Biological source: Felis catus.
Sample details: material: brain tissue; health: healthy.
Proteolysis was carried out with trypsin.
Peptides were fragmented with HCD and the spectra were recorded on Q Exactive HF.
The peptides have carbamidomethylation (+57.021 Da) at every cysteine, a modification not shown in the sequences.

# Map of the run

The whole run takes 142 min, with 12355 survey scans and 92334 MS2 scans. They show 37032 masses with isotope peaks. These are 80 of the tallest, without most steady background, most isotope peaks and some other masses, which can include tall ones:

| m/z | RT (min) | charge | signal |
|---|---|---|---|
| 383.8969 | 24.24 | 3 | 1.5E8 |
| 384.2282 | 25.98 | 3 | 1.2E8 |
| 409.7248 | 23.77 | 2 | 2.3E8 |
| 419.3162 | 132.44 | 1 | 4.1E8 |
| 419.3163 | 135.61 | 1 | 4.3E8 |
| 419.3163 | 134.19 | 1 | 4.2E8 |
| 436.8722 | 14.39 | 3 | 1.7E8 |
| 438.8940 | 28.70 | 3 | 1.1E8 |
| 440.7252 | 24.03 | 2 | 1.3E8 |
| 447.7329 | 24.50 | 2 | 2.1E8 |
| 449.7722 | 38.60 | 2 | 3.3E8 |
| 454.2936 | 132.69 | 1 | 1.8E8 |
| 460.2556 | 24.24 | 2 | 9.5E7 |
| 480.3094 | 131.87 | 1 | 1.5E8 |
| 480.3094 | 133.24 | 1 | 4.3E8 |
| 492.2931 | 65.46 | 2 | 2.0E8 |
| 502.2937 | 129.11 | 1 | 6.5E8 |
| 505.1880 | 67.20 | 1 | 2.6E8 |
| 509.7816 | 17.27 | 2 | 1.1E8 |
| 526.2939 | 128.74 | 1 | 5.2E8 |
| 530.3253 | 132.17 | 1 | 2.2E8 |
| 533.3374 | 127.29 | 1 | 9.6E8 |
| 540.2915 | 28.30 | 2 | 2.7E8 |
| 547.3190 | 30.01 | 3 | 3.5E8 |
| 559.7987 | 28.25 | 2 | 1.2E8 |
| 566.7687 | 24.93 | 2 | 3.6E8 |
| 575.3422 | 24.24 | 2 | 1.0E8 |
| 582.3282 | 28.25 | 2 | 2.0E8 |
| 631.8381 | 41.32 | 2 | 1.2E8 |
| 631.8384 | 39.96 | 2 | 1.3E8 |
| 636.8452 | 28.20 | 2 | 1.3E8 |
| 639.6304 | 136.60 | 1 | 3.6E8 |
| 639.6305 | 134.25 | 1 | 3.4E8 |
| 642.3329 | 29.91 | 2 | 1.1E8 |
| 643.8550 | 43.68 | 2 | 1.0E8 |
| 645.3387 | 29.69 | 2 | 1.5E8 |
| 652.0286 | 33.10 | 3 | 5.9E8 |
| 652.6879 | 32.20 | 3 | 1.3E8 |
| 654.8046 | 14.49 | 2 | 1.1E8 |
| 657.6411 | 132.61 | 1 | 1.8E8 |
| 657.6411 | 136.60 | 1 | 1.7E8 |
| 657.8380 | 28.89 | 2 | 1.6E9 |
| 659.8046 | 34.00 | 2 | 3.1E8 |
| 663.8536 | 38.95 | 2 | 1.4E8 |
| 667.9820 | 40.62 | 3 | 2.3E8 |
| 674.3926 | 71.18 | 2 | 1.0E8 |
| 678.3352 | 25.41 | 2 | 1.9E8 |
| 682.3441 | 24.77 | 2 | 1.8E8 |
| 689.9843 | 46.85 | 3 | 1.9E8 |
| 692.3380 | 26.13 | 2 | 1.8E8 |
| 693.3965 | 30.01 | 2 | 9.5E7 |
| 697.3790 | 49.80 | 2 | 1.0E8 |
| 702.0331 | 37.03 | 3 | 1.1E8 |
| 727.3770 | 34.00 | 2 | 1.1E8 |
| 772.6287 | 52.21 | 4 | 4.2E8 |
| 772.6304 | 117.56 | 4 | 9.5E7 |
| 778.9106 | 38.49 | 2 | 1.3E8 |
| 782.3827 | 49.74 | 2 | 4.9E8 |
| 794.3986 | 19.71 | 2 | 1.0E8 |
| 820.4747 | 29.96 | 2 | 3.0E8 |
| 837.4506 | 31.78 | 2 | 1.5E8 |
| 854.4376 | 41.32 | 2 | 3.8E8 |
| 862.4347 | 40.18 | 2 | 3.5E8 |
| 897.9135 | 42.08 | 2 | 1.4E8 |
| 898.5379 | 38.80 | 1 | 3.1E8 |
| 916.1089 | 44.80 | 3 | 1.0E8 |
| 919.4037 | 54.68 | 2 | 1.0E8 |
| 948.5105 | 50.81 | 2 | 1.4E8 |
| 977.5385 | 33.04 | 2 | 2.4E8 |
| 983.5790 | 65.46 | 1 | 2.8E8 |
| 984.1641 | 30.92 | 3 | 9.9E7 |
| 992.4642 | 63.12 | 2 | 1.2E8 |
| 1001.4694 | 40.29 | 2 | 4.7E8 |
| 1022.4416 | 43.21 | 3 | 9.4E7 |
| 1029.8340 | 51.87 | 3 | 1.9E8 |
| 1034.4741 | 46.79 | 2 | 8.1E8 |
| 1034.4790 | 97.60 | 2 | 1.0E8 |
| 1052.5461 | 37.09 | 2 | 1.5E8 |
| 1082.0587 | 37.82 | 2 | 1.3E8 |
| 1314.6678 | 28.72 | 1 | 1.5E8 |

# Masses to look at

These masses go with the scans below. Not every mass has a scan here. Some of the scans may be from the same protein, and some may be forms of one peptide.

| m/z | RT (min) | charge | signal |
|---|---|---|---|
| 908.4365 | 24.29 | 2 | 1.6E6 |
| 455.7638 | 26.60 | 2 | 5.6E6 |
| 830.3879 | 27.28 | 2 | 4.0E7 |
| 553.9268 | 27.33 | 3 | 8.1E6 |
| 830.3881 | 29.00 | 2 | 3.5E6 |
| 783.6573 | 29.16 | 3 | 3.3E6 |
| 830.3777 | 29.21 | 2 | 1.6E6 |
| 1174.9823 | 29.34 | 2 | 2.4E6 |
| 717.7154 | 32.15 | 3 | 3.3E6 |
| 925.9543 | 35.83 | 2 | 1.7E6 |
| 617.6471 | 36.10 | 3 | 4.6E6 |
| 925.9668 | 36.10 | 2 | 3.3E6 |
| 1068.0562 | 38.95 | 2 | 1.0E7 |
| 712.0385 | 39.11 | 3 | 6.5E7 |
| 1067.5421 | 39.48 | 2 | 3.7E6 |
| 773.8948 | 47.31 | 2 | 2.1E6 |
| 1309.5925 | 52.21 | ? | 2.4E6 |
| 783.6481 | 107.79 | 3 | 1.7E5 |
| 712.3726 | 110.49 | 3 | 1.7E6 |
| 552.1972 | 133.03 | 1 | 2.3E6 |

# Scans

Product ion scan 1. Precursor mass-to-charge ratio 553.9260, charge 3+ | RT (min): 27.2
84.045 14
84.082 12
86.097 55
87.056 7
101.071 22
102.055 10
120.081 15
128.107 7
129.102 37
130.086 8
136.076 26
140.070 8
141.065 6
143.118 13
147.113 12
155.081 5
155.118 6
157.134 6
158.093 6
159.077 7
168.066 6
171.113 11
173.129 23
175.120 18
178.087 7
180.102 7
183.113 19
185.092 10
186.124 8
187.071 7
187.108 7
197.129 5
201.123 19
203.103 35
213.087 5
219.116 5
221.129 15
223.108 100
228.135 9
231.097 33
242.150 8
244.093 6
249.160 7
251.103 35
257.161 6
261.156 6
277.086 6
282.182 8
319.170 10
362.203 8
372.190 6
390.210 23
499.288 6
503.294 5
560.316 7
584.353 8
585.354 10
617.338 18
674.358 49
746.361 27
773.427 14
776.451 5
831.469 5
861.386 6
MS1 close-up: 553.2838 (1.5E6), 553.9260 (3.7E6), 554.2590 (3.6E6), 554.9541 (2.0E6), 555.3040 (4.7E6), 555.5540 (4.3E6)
Interpretation: SYVSSSEM[Oxidation]VGGGLASGR - 0.99
From: Glial fibrillary acidic protein (GFAP, A0ABI7WV05)
Peak annotations: y1 at 175.120 | y3 at 319.170 | y4 at 390.210 | y5 at 503.294 | y6 at 560.316 | y7 at 617.338 | y8 at 674.358 | y9 at 773.427 | b2 at 251.103 | y1-NH3 at 158.093 | a2 at 223.108 | int GGL at 228.135 | int GLA at 242.150 | imm(E-H2O) at 84.045 | imm(L/I) at 86.097 | imm(E) at 102.055 | imm(Y) at 136.076

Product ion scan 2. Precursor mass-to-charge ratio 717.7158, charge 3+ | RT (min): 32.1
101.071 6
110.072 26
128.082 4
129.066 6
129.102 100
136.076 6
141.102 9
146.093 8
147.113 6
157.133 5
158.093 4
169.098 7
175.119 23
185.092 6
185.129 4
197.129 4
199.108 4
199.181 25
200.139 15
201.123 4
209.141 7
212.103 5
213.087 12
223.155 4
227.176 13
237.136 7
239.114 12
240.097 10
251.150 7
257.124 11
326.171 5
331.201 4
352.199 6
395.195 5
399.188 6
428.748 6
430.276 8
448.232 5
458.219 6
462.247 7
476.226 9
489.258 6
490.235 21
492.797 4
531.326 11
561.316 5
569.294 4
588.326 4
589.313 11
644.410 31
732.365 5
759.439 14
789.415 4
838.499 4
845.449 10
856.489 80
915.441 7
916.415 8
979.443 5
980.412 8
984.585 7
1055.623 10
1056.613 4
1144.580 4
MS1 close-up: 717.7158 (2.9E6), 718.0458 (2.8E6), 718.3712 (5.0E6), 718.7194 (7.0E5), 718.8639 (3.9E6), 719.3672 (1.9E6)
Interpretation: QQIHVEM[Oxidation]DVAKPDLTAALR - 0.99
From: Glial fibrillary acidic protein (GFAP, A0ABI7WV05)
Peak annotations: y1 at 175.119 | y4 at 430.276 | y5 at 531.326 | y6 at 644.410 | y7 at 759.439 | y8 at 856.489 | y8(2+) at 428.748 | y9 at 984.585 | y9(2+) at 492.797 | y10 at 1055.623 | b2 at 257.124 | y1-NH3 at 158.093 | b2-H2O at 239.114 | b2-NH3 at 240.097 | b3-H2O at 352.199 | b4-H2O at 489.258 | b5-H2O at 588.326 | b5-NH3 at 589.313 | b8-NH3 at 980.412 | a1 at 101.071 | int AL-CO at 157.133 | int PD-CO at 185.092 | int AL at 185.129 | int AK at 200.139 | int HV-CO at 209.141 | int PD at 213.087 | int IH-CO at 223.155 | int HV at 237.136 | int IH at 251.150 | int PDL at 326.171 | int PDLTAA at 569.294 | imm(H) at 110.072

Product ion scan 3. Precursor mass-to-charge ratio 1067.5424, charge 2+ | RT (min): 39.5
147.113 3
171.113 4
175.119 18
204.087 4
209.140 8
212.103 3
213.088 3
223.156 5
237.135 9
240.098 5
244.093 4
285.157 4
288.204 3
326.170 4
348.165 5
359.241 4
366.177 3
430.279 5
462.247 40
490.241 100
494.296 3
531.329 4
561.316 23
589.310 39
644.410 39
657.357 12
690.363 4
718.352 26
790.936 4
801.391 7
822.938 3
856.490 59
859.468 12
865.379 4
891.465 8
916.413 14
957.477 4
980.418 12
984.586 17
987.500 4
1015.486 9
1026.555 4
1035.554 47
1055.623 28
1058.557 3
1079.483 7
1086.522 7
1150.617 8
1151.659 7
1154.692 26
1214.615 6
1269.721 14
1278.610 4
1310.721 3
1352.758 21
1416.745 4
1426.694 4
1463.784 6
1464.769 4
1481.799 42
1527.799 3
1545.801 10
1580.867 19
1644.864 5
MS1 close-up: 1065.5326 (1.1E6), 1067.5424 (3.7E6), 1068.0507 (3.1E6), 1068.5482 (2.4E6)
Relative to scan 2, the neutral mass is about 17.06 Da lighter. Shared peaks include that scan's y1, y4, y5, y6, y8, y9 and y10.
Interpretation: [Gln->pyro-Glu]-QQIHVEM[Oxidation]DVAKPDLTAALR - 0.99
From: Glial fibrillary acidic protein (GFAP, A0ABI7WV05)
Peak annotations: y1 at 175.119 | y2 at 288.204 | y3 at 359.241 | y4 at 430.279 | y5 at 531.329 | y6 at 644.410 | y8 at 856.490 | y9 at 984.586 | y10 at 1055.623 | y11 at 1154.692 | y12 at 1269.721 | y13 at 1416.745 | y14 at 1545.801 | y15 at 1644.864 | y15(2+) at 822.938 | y16(2+) at 891.465 | b2 at 240.098 | b4 at 490.241 | b5 at 589.310 | b6 at 718.352 | b8 at 980.418 | b9 at 1079.483 | b11 at 1278.610 | y13-CH4SO at 1352.758 | y14-CH4SO at 1481.799 | y14-H2O at 1527.799 | y15-CH4SO at 1580.867 | y15-CH4SO(2+) at 790.936 | y16-CH4SO(2+) at 859.468 | b7-CH4SO at 801.391 | b8-CH4SO at 916.413 | b9-CH4SO at 1015.486 | b10-CH4SO at 1086.522 | b11-CH4SO at 1214.615 | b13-CH4SO at 1426.694 | a2 at 212.103 | a4 at 462.247 | a5 at 561.316 | a6 at 690.363 | parent-CH4SO(2+) at 1035.554 | parent-H2O(2+) at 1058.557 | int VA at 171.113 | int HV-CO at 209.140 | int PD at 213.088 | int HV at 237.135 | int PDL at 326.170 | int HVE-H2O at 348.165 | int HVE at 366.177

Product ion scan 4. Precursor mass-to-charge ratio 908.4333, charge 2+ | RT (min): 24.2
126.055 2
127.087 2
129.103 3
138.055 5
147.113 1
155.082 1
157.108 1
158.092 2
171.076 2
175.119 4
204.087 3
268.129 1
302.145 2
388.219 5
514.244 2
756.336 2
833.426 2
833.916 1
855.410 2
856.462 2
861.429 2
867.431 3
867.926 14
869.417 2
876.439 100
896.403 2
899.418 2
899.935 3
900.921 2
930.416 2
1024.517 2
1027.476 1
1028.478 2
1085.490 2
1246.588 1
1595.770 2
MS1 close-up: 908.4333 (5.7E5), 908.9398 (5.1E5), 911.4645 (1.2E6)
Interpretation: RSYVSSSEM[Oxidation]VGGGLASGR - 0.60
From: Glial fibrillary acidic protein (GFAP, A0ABI7WV05), if the peptide is right
Peak annotations: y1 at 175.119 | b8 at 896.403 | y1-H2O at 157.108 | y1-NH3 at 158.092 | y3-NH3 at 302.145 | y10-CH4SO at 856.462 | y17-CH4SO at 1595.770 | parent-CH4SO(2+) at 876.439 | parent-H2O(2+) at 899.418 | parent-NH3(2+) at 899.935

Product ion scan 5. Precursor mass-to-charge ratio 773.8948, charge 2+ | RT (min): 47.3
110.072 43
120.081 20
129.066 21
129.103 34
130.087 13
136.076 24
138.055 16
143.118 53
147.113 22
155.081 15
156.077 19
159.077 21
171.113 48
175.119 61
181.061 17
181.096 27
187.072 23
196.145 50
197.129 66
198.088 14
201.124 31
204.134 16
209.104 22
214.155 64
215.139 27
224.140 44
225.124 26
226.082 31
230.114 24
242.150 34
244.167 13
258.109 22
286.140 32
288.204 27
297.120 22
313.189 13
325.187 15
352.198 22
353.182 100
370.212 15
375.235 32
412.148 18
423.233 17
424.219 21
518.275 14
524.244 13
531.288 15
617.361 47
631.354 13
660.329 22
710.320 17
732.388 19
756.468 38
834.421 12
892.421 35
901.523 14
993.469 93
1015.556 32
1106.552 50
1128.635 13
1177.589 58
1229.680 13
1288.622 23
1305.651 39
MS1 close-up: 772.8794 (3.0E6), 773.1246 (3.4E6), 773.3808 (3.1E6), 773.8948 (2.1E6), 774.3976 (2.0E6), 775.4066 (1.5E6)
Interpretation: QLQALTCDLESLR - 0.99
From: Glial fibrillary acidic protein (GFAP, A0ABI7WV05)
Peak annotations: y1 at 175.119 | y2 at 288.204 | y3 at 375.235 | y5 at 617.361 | y6 at 732.388 | y7 at 892.421 | y8 at 993.469 | y9 at 1106.552 | y10 at 1177.589 | y11 at 1305.651 | b2 at 242.150 | b3 at 370.212 | y11-NH3 at 1288.622 | b2-H2O at 224.140 | b2-NH3 at 225.124 | b3-H2O at 352.198 | b3-NH3 at 353.182 | b4-H2O at 423.233 | b4-NH3 at 424.219 | a2 at 214.155 | int LT-H2O at 197.129 | int SL at 201.124 | int LT at 215.139 | int LQA at 313.189

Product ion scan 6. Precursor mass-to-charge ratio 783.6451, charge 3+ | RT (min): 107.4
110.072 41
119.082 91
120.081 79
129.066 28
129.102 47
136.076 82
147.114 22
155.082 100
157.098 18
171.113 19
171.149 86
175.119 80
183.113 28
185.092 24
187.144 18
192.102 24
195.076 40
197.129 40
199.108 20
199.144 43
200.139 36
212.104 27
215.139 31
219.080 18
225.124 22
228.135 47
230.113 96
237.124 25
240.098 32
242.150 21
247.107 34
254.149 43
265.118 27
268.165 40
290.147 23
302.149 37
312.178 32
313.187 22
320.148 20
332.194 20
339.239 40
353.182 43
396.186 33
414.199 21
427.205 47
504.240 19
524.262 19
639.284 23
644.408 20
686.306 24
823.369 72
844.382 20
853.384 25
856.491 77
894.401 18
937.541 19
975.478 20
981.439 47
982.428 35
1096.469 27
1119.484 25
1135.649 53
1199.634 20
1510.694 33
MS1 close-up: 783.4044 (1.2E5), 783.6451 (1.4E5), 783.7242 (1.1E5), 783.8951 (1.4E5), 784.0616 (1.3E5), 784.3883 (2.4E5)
Interpretation: TQYEAM[Oxidation]AASNM[Oxidation]HEAEEWYR - 0.90
From: Glial fibrillary acidic protein (GFAP, A0ABI7WV05)
Peak annotations: y1 at 175.119 | y3 at 524.262 | y6 at 853.384 | y7 at 982.428 | y8 at 1119.484 | b2 at 230.113 | b2-H2O at 212.104 | imm(H) at 110.072 | imm(Y) at 136.076

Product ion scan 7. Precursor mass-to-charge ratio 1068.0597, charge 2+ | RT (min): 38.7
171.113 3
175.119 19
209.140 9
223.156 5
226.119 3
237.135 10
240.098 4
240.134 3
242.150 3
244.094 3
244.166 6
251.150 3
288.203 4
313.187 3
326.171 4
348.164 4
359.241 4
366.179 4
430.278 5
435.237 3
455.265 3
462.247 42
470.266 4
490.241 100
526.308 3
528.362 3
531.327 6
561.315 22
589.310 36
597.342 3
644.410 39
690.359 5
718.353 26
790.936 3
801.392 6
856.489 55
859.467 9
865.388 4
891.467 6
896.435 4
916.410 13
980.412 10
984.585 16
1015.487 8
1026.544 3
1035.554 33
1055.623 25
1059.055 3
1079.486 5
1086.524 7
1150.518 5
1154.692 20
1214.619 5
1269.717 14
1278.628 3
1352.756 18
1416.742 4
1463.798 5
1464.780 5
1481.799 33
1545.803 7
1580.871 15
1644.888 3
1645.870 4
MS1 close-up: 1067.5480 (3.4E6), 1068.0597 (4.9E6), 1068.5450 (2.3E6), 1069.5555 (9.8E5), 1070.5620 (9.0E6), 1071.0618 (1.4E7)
Compared with scan 2, the neutral mass is about 16.02 Da lighter. Shared peaks include that scan's y1, y4, y5, y6, y8, y9 and y10.
Interpretation: QQIHVEMDVAKPDLTAALR - 0.99
From: Glial fibrillary acidic protein (GFAP, A0ABI7WV05)
Peak annotations: y1 at 175.119 | y2 at 288.203 | y3 at 359.241 | y4 at 430.278 | y5 at 531.327 | y6 at 644.410 | y8 at 856.489 | y9 at 984.585 | y10 at 1055.623 | y11 at 1154.692 | y12 at 1269.717 | b2-NH3 at 240.098 | b4-NH3 at 490.241 | b5-NH3 at 589.310 | b6-NH3 at 718.353 | parent-H2O(2+) at 1059.055 | int VA at 171.113 | int HV-CO at 209.140 | int IH-CO at 223.156 | int HV at 237.135 | int QI at 242.150 | int IH at 251.150 | int PDL at 326.171 | int HVE at 366.179

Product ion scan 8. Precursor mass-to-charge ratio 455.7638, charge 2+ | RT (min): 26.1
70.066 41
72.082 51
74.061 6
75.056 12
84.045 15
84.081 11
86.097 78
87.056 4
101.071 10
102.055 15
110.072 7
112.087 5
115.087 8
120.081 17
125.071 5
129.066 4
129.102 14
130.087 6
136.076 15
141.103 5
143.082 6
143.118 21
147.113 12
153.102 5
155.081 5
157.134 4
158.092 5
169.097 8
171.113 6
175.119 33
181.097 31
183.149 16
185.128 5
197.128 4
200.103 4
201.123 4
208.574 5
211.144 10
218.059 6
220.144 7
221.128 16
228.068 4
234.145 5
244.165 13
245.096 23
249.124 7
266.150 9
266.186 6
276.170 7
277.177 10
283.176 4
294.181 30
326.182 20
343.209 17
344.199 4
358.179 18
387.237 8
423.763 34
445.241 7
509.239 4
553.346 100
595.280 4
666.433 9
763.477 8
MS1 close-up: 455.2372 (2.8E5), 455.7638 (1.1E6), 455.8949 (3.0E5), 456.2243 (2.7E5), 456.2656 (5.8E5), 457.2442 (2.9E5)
Interpretation: M[Oxidation]PLPLPAR - 0.99
From: Glial fibrillary acidic protein (GFAP, A0ABI7WV05)
Peak annotations: y1 at 175.119 | y3 at 343.209 | y5 at 553.346 | y5(2+) at 277.177 | y6 at 666.433 | y7 at 763.477 | b2 at 245.096 | b3 at 358.179 | y1-NH3 at 158.092 | y3-NH3 at 326.182 | b2-CH4SO at 181.097 | b3-CH4SO at 294.181 | parent-CH4SO(2+) at 423.763 | int PA-CO at 141.103 | int PA at 169.097 | int PL-CO at 183.149 | int PL at 211.144 | imm(P) at 70.066 | imm(L/I) at 86.097 | imm(R-NH3) at 112.087

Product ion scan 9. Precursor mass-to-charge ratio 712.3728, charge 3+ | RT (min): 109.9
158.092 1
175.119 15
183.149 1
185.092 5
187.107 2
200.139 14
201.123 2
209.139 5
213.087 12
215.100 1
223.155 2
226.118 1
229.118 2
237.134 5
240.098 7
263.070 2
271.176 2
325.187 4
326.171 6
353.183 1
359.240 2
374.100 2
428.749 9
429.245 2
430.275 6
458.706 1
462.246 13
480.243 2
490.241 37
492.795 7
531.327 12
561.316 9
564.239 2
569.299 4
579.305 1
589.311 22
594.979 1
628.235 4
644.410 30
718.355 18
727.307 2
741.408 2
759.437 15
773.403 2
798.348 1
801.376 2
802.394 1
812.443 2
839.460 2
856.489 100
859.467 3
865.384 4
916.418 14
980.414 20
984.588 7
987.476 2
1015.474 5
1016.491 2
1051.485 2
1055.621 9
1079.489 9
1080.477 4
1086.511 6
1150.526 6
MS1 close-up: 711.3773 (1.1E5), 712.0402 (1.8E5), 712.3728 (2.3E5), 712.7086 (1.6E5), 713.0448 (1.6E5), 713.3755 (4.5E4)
The same neutral mass as scan 7, in a different charge state, but 71 min later. The peaks in common include that scan's y1, y3, y4, y5, y6, y8, y9 and y10.
Interpretation: QQIHVEMDVAKPDLTAALR - 0.99
From: Glial fibrillary acidic protein (GFAP, A0ABI7WV05)
Peak annotations: y1 at 175.119 | y3 at 359.240 | y4 at 430.275 | y5 at 531.327 | y6 at 644.410 | y7 at 759.437 | y8 at 856.489 | y8(2+) at 428.749 | y9 at 984.588 | y9(2+) at 492.795 | y10 at 1055.621 | y1-NH3 at 158.092 | y2-NH3 at 271.176 | y8-NH3 at 839.460 | b2-NH3 at 240.098 | b3-NH3 at 353.183 | b4-NH3 at 490.241 | b5-NH3 at 589.311 | b6-NH3 at 718.355 | int PD-CO at 185.092 | int AK at 200.139 | int VE-CO at 201.123 | int HV-CO at 209.139 | int PD at 213.087 | int VE at 229.118 | int HV at 237.134 | int PDL at 326.171

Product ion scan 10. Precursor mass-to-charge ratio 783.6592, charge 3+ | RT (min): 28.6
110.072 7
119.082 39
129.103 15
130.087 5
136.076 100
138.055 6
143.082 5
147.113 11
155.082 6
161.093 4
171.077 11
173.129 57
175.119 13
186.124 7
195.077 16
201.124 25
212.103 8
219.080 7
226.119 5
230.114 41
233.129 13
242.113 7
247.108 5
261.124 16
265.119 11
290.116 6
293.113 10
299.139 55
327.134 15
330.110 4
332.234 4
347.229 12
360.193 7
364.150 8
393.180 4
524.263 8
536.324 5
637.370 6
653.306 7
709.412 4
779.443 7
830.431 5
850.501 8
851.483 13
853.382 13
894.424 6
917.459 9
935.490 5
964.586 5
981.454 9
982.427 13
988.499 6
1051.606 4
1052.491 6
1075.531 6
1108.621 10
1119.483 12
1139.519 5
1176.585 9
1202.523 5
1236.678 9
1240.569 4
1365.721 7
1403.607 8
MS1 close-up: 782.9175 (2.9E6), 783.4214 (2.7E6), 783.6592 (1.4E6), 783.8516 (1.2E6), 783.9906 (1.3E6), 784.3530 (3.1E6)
Same precursor as scan 6, but 79 min earlier. Recurring here: that scan's b2, y1, y3, y6, y7 and y8.
Interpretation: TQYEAM[Oxidation]AASNM[Oxidation]HEAEEWYR - 0.90
From: Glial fibrillary acidic protein (GFAP, A0ABI7WV05)
Peak annotations: y1 at 175.119 | y3 at 524.263 | y4 at 653.306 | y6 at 853.382 | y7 at 982.427 | y8 at 1119.483 | b2 at 230.114 | b3 at 393.180 | y9-CH4SO at 1202.523 | y11-CH4SO at 1403.607 | b2-H2O at 212.103 | int AM[Oxidation]A at 290.116 | int YEA at 364.150 | imm(H) at 110.072 | imm(Y) at 136.076
Likely also present: YYTSASGDEM[Oxidation]VSLK [z=2] - y1 at 147.113 | b2 at 327.134 | y3 at 347.229 | y8 at 894.424 | y9 at 981.454 | y10 at 1052.491 | y12 at 1240.569

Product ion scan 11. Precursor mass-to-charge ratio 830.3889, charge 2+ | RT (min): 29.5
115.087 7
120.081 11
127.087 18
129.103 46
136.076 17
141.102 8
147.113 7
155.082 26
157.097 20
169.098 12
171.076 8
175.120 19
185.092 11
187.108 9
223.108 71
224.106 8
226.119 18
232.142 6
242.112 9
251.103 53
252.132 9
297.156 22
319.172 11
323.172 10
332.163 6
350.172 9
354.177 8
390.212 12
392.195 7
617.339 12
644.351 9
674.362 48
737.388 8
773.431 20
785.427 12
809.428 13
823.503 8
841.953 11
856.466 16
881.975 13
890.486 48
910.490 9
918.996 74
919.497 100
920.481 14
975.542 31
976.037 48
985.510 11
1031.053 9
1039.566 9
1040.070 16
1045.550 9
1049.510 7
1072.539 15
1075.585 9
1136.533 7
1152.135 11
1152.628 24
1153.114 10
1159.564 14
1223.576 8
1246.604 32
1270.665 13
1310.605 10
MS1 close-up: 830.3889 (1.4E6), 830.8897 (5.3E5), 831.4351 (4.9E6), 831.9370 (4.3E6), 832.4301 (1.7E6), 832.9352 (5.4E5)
The same neutral mass as scan 1, in a different charge state, but 2 min later. Shared peaks include scan 1's b2, y1, y3, y4, y7, y8 and y9.
Interpretation: SYVSSSEM[Oxidation]VGGGLASGR - 0.99
From: Glial fibrillary acidic protein (GFAP, A0ABI7WV05)
Peak annotations: y1 at 175.120 | y2 at 232.142 | y3 at 319.172 | y4 at 390.212 | y7 at 617.339 | y8 at 674.362 | y9 at 773.431 | y11 at 1049.510 | y12 at 1136.533 | y13 at 1223.576 | y14 at 1310.605 | b2 at 251.103 | b3 at 350.172 | y10-CH4SO at 856.466 | y11-CH4SO at 985.510 | y12-CH4SO at 1072.539 | y14-CH4SO at 1246.604 | b3-H2O at 332.163 | a2 at 223.108 | imm(Y) at 136.076

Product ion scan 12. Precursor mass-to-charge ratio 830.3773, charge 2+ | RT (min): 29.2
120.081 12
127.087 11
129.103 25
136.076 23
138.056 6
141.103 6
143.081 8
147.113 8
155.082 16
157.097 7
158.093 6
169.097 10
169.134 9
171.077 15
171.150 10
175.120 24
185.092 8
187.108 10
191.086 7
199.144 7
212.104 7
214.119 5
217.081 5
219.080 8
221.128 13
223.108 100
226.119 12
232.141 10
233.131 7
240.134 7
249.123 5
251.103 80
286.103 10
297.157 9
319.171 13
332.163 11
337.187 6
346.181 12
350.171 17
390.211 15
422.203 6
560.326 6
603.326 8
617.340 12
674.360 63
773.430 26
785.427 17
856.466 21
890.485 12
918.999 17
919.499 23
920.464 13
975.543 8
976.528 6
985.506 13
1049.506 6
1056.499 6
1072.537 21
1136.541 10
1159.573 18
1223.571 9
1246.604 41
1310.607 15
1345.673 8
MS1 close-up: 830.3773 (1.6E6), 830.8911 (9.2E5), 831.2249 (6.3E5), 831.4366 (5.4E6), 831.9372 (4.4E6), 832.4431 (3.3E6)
Same neutral mass as scan 1, in a different charge state, but 2 min later. Recurring here: that scan's b2, y1, y3, y4, y7, y8 and y9.
Interpretation: SYVSSSEM[Oxidation]VGGGLASGR - 0.99
From: Glial fibrillary acidic protein (GFAP, A0ABI7WV05)
Peak annotations: y1 at 175.120 | y2 at 232.141 | y3 at 319.171 | y4 at 390.211 | y7 at 617.340 | y8 at 674.360 | y9 at 773.430 | y10 at 920.464 | y11 at 1049.506 | y12 at 1136.541 | y13 at 1223.571 | y14 at 1310.607 | b2 at 251.103 | b3 at 350.171 | y1-NH3 at 158.093 | y10-CH4SO at 856.466 | y11-CH4SO at 985.506 | y12-CH4SO at 1072.537 | y13-CH4SO at 1159.573 | y14-CH4SO at 1246.604 | y15-CH4SO at 1345.673 | b3-H2O at 332.163 | a2 at 223.108 | int VG-CO at 129.103 | int VG at 157.097 | int VS-H2O at 169.097 | int VS at 187.108 | int VGG at 214.119 | int SE at 217.081 | imm(Y) at 136.076

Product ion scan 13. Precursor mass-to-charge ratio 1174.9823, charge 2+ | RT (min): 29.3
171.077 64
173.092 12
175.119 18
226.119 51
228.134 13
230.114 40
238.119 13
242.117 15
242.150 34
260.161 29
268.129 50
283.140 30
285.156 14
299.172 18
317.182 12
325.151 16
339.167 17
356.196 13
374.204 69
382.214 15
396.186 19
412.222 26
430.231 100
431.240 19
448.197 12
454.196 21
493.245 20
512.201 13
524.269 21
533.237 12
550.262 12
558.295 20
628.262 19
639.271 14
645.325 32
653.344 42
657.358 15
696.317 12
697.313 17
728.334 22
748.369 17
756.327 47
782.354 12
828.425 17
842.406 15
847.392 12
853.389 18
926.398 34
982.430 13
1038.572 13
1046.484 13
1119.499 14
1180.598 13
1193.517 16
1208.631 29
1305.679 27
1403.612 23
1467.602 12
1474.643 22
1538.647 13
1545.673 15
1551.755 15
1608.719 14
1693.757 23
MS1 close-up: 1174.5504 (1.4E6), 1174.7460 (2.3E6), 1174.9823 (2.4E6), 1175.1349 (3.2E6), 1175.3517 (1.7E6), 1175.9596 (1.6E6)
Same neutral mass as scan 10, at another charge. The peaks in common include that scan's b2, y1, y3, y6, y7 and y8.
Interpretation: TQYEAM[Oxidation]AASNM[Oxidation]HEAEEWYR - 0.90
From: Glial fibrillary acidic protein (GFAP, A0ABI7WV05)
Peak annotations: y1 at 175.119 | y3 at 524.269 | y5 at 782.354 | y6 at 853.389 | y7 at 982.430 | y8 at 1119.499 | y11 at 1467.602 | y12 at 1538.647 | b2 at 230.114 | y11-CH4SO at 1403.612 | y12-CH4SO at 1474.643 | y13-CH4SO at 1545.673

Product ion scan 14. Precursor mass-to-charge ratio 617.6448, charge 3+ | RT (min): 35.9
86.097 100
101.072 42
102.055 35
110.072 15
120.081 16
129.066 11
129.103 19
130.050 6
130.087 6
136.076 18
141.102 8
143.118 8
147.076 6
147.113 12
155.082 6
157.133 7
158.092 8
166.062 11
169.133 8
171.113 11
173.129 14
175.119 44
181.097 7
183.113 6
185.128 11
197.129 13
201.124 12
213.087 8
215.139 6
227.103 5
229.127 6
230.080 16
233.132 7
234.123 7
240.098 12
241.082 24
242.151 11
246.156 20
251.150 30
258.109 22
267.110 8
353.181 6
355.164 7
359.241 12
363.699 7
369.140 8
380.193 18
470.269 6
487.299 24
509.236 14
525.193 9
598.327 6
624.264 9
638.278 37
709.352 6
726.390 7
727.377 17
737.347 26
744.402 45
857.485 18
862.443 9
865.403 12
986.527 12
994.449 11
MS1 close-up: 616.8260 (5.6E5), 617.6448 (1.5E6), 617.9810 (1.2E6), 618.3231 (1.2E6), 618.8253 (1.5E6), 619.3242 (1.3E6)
Interpretation: IHEEEVQELQEQLAR - 0.99
From: Glial fibrillary acidic protein (GFAP, A0ABI7WV05)
Peak annotations: y1 at 175.119 | y2 at 246.156 | y3 at 359.241 | y4 at 487.299 | y6 at 744.402 | y7 at 857.485 | y8 at 986.527 | b2 at 251.150 | b3 at 380.193 | b4 at 509.236 | b5 at 638.278 | b6 at 737.347 | b7 at 865.403 | b8 at 994.449 | y1-NH3 at 158.092 | y2-NH3 at 229.127 | y4-NH3 at 470.269 | y5-H2O at 598.327 | y6-H2O at 726.390 | y6-NH3 at 727.377 | y6-H2O(2+) at 363.699 | a6 at 709.352 | int LA-CO at 157.133 | int LA at 185.128 | int QE-H2O at 240.098 | int LQ at 242.151 | int QE at 258.109 | int HE at 267.110 | int HEEE at 525.193 | imm(L/I) at 86.097 | imm(Q) at 101.072 | imm(E) at 102.055 | imm(H) at 110.072

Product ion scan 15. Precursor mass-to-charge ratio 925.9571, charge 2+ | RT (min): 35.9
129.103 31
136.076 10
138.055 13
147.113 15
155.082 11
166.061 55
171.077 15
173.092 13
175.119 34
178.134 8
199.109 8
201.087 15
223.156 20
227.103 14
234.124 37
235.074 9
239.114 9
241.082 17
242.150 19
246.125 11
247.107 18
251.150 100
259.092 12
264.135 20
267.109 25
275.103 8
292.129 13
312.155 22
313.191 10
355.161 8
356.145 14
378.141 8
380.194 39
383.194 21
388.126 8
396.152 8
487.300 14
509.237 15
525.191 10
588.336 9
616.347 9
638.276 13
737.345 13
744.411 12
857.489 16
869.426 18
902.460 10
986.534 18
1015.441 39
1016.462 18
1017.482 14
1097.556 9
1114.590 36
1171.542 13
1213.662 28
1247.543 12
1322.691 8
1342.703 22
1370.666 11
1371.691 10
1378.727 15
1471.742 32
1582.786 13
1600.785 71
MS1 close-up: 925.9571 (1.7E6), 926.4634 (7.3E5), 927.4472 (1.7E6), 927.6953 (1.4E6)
Same neutral mass as scan 14, at another charge and at about the same time. Recurring here: that scan's b4, b5, b6, y1, y4, y6, y7 and y8.
Interpretation: IHEEEVQELQEQLAR - 0.99
From: Glial fibrillary acidic protein (GFAP, A0ABI7WV05)
Peak annotations: y1 at 175.119 | y4 at 487.300 | y5 at 616.347 | y6 at 744.411 | y7 at 857.489 | y8 at 986.534 | y9 at 1114.590 | y10 at 1213.662 | y11 at 1342.703 | y12 at 1471.742 | y13 at 1600.785 | y14(2+) at 869.426 | b2 at 251.150 | b3 at 380.194 | b4 at 509.237 | b5 at 638.276 | b6 at 737.345 | y9-NH3 at 1097.556 | y13-H2O at 1582.786 | a2 at 223.156 | int HE-CO at 239.114 | int EE-H2O at 241.082 | int LQ at 242.150 | int EE at 259.092 | int HE at 267.109 | int HEE-H2O at 378.141 | int HEE at 396.152 | int HEEE at 525.191

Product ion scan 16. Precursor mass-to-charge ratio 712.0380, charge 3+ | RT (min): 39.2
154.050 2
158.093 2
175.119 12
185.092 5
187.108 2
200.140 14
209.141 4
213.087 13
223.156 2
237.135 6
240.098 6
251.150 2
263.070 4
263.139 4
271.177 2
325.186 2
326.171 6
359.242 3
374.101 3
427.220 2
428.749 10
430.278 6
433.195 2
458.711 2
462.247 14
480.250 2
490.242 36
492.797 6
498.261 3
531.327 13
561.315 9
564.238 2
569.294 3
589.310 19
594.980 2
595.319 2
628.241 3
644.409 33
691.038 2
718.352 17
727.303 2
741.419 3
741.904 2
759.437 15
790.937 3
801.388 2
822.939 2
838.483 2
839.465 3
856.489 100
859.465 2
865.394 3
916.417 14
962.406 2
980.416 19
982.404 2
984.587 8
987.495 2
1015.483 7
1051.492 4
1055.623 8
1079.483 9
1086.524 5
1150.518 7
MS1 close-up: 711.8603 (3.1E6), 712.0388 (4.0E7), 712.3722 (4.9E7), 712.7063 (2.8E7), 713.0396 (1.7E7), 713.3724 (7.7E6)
The same neutral mass as scan 3, in a different charge state and at about the same time. Recurring here: that scan's y3, y4, y5, y6, y8, y9, y10 and y15(2+).
Interpretation: [Gln->pyro-Glu]-QQIHVEM[Oxidation]DVAKPDLTAALR - 0.99
From: Glial fibrillary acidic protein (GFAP, A0ABI7WV05)
Peak annotations: y1 at 175.119 | y3 at 359.242 | y4 at 430.278 | y5 at 531.327 | y6 at 644.409 | y7 at 759.437 | y8 at 856.489 | y8(2+) at 428.749 | y9 at 984.587 | y9(2+) at 492.797 | y10 at 1055.623 | y15(2+) at 822.939 | b2 at 240.098 | b4 at 490.242 | b5 at 589.310 | b6 at 718.352 | b7 at 865.394 | b7(2+) at 433.195 | b8 at 980.416 | b9 at 1079.483 | b10 at 1150.518 | y1-NH3 at 158.093 | y2-NH3 at 271.177 | y8-H2O at 838.483 | y8-NH3 at 839.465 | y15-CH4SO(2+) at 790.937 | b7-CH4SO at 801.388 | b8-CH4SO at 916.417 | b8-H2O at 962.406 | b9-CH4SO at 1015.483 | b10-CH4SO at 1086.524 | a3 at 325.186 | a4 at 462.247 | a5 at 561.315 | a9 at 1051.492 | int PD-CO at 185.092 | int AK at 200.140 | int HV-CO at 209.141 | int PD at 213.087 | int IH-CO at 223.156 | int HV at 237.135 | int IH at 251.150 | int M[Oxidation]D at 263.070 | int PDL at 326.171 | int PDLT at 427.220 | int PDLTAA at 569.294

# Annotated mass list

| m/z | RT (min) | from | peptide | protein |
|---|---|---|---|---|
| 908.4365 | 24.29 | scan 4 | RSYVSSSEM[Oxidation]VGGGLASGR (uncertain) | GFAP, if the peptide is right |
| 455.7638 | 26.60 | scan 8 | M[Oxidation]PLPLPAR | GFAP |
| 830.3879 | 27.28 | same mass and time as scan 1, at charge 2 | SYVSSSEM[Oxidation]VGGGLASGR | GFAP |
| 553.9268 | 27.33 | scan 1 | SYVSSSEM[Oxidation]VGGGLASGR | GFAP |
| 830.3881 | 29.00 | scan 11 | SYVSSSEM[Oxidation]VGGGLASGR | GFAP |
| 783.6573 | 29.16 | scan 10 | TQYEAM[Oxidation]AASNM[Oxidation]HEAEEWYR | GFAP |
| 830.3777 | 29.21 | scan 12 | SYVSSSEM[Oxidation]VGGGLASGR | GFAP |
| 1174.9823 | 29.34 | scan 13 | TQYEAM[Oxidation]AASNM[Oxidation]HEAEEWYR | GFAP |
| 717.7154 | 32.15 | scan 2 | QQIHVEM[Oxidation]DVAKPDLTAALR | GFAP |
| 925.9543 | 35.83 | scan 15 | IHEEEVQELQEQLAR | GFAP |
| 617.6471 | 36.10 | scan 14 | IHEEEVQELQEQLAR | GFAP |
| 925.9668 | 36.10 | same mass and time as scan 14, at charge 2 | IHEEEVQELQEQLAR | GFAP |
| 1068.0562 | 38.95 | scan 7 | QQIHVEMDVAKPDLTAALR | GFAP |
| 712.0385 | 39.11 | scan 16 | [Gln->pyro-Glu]-QQIHVEM[Oxidation]DVAKPDLTAALR | GFAP |
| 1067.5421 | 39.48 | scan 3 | [Gln->pyro-Glu]-QQIHVEM[Oxidation]DVAKPDLTAALR | GFAP |
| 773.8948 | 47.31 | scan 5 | QLQALTCDLESLR | GFAP |
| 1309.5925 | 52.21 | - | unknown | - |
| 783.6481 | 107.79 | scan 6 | TQYEAM[Oxidation]AASNM[Oxidation]HEAEEWYR | GFAP |
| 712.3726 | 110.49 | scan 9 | QQIHVEMDVAKPDLTAALR | GFAP |
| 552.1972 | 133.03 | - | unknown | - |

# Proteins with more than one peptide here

- Scans 1, 2, 3, 5, 6, 7, 8, 9, 10, 11, 12, 13, 14, 15 and 16: 6 peptides of Glial fibrillary acidic protein (GFAP, A0ABI7WV05). These scans cover residues 13-29, 42-49, 203-236, 240-258 and 288-300 of its 472 residues. Scan 4 may belong here too.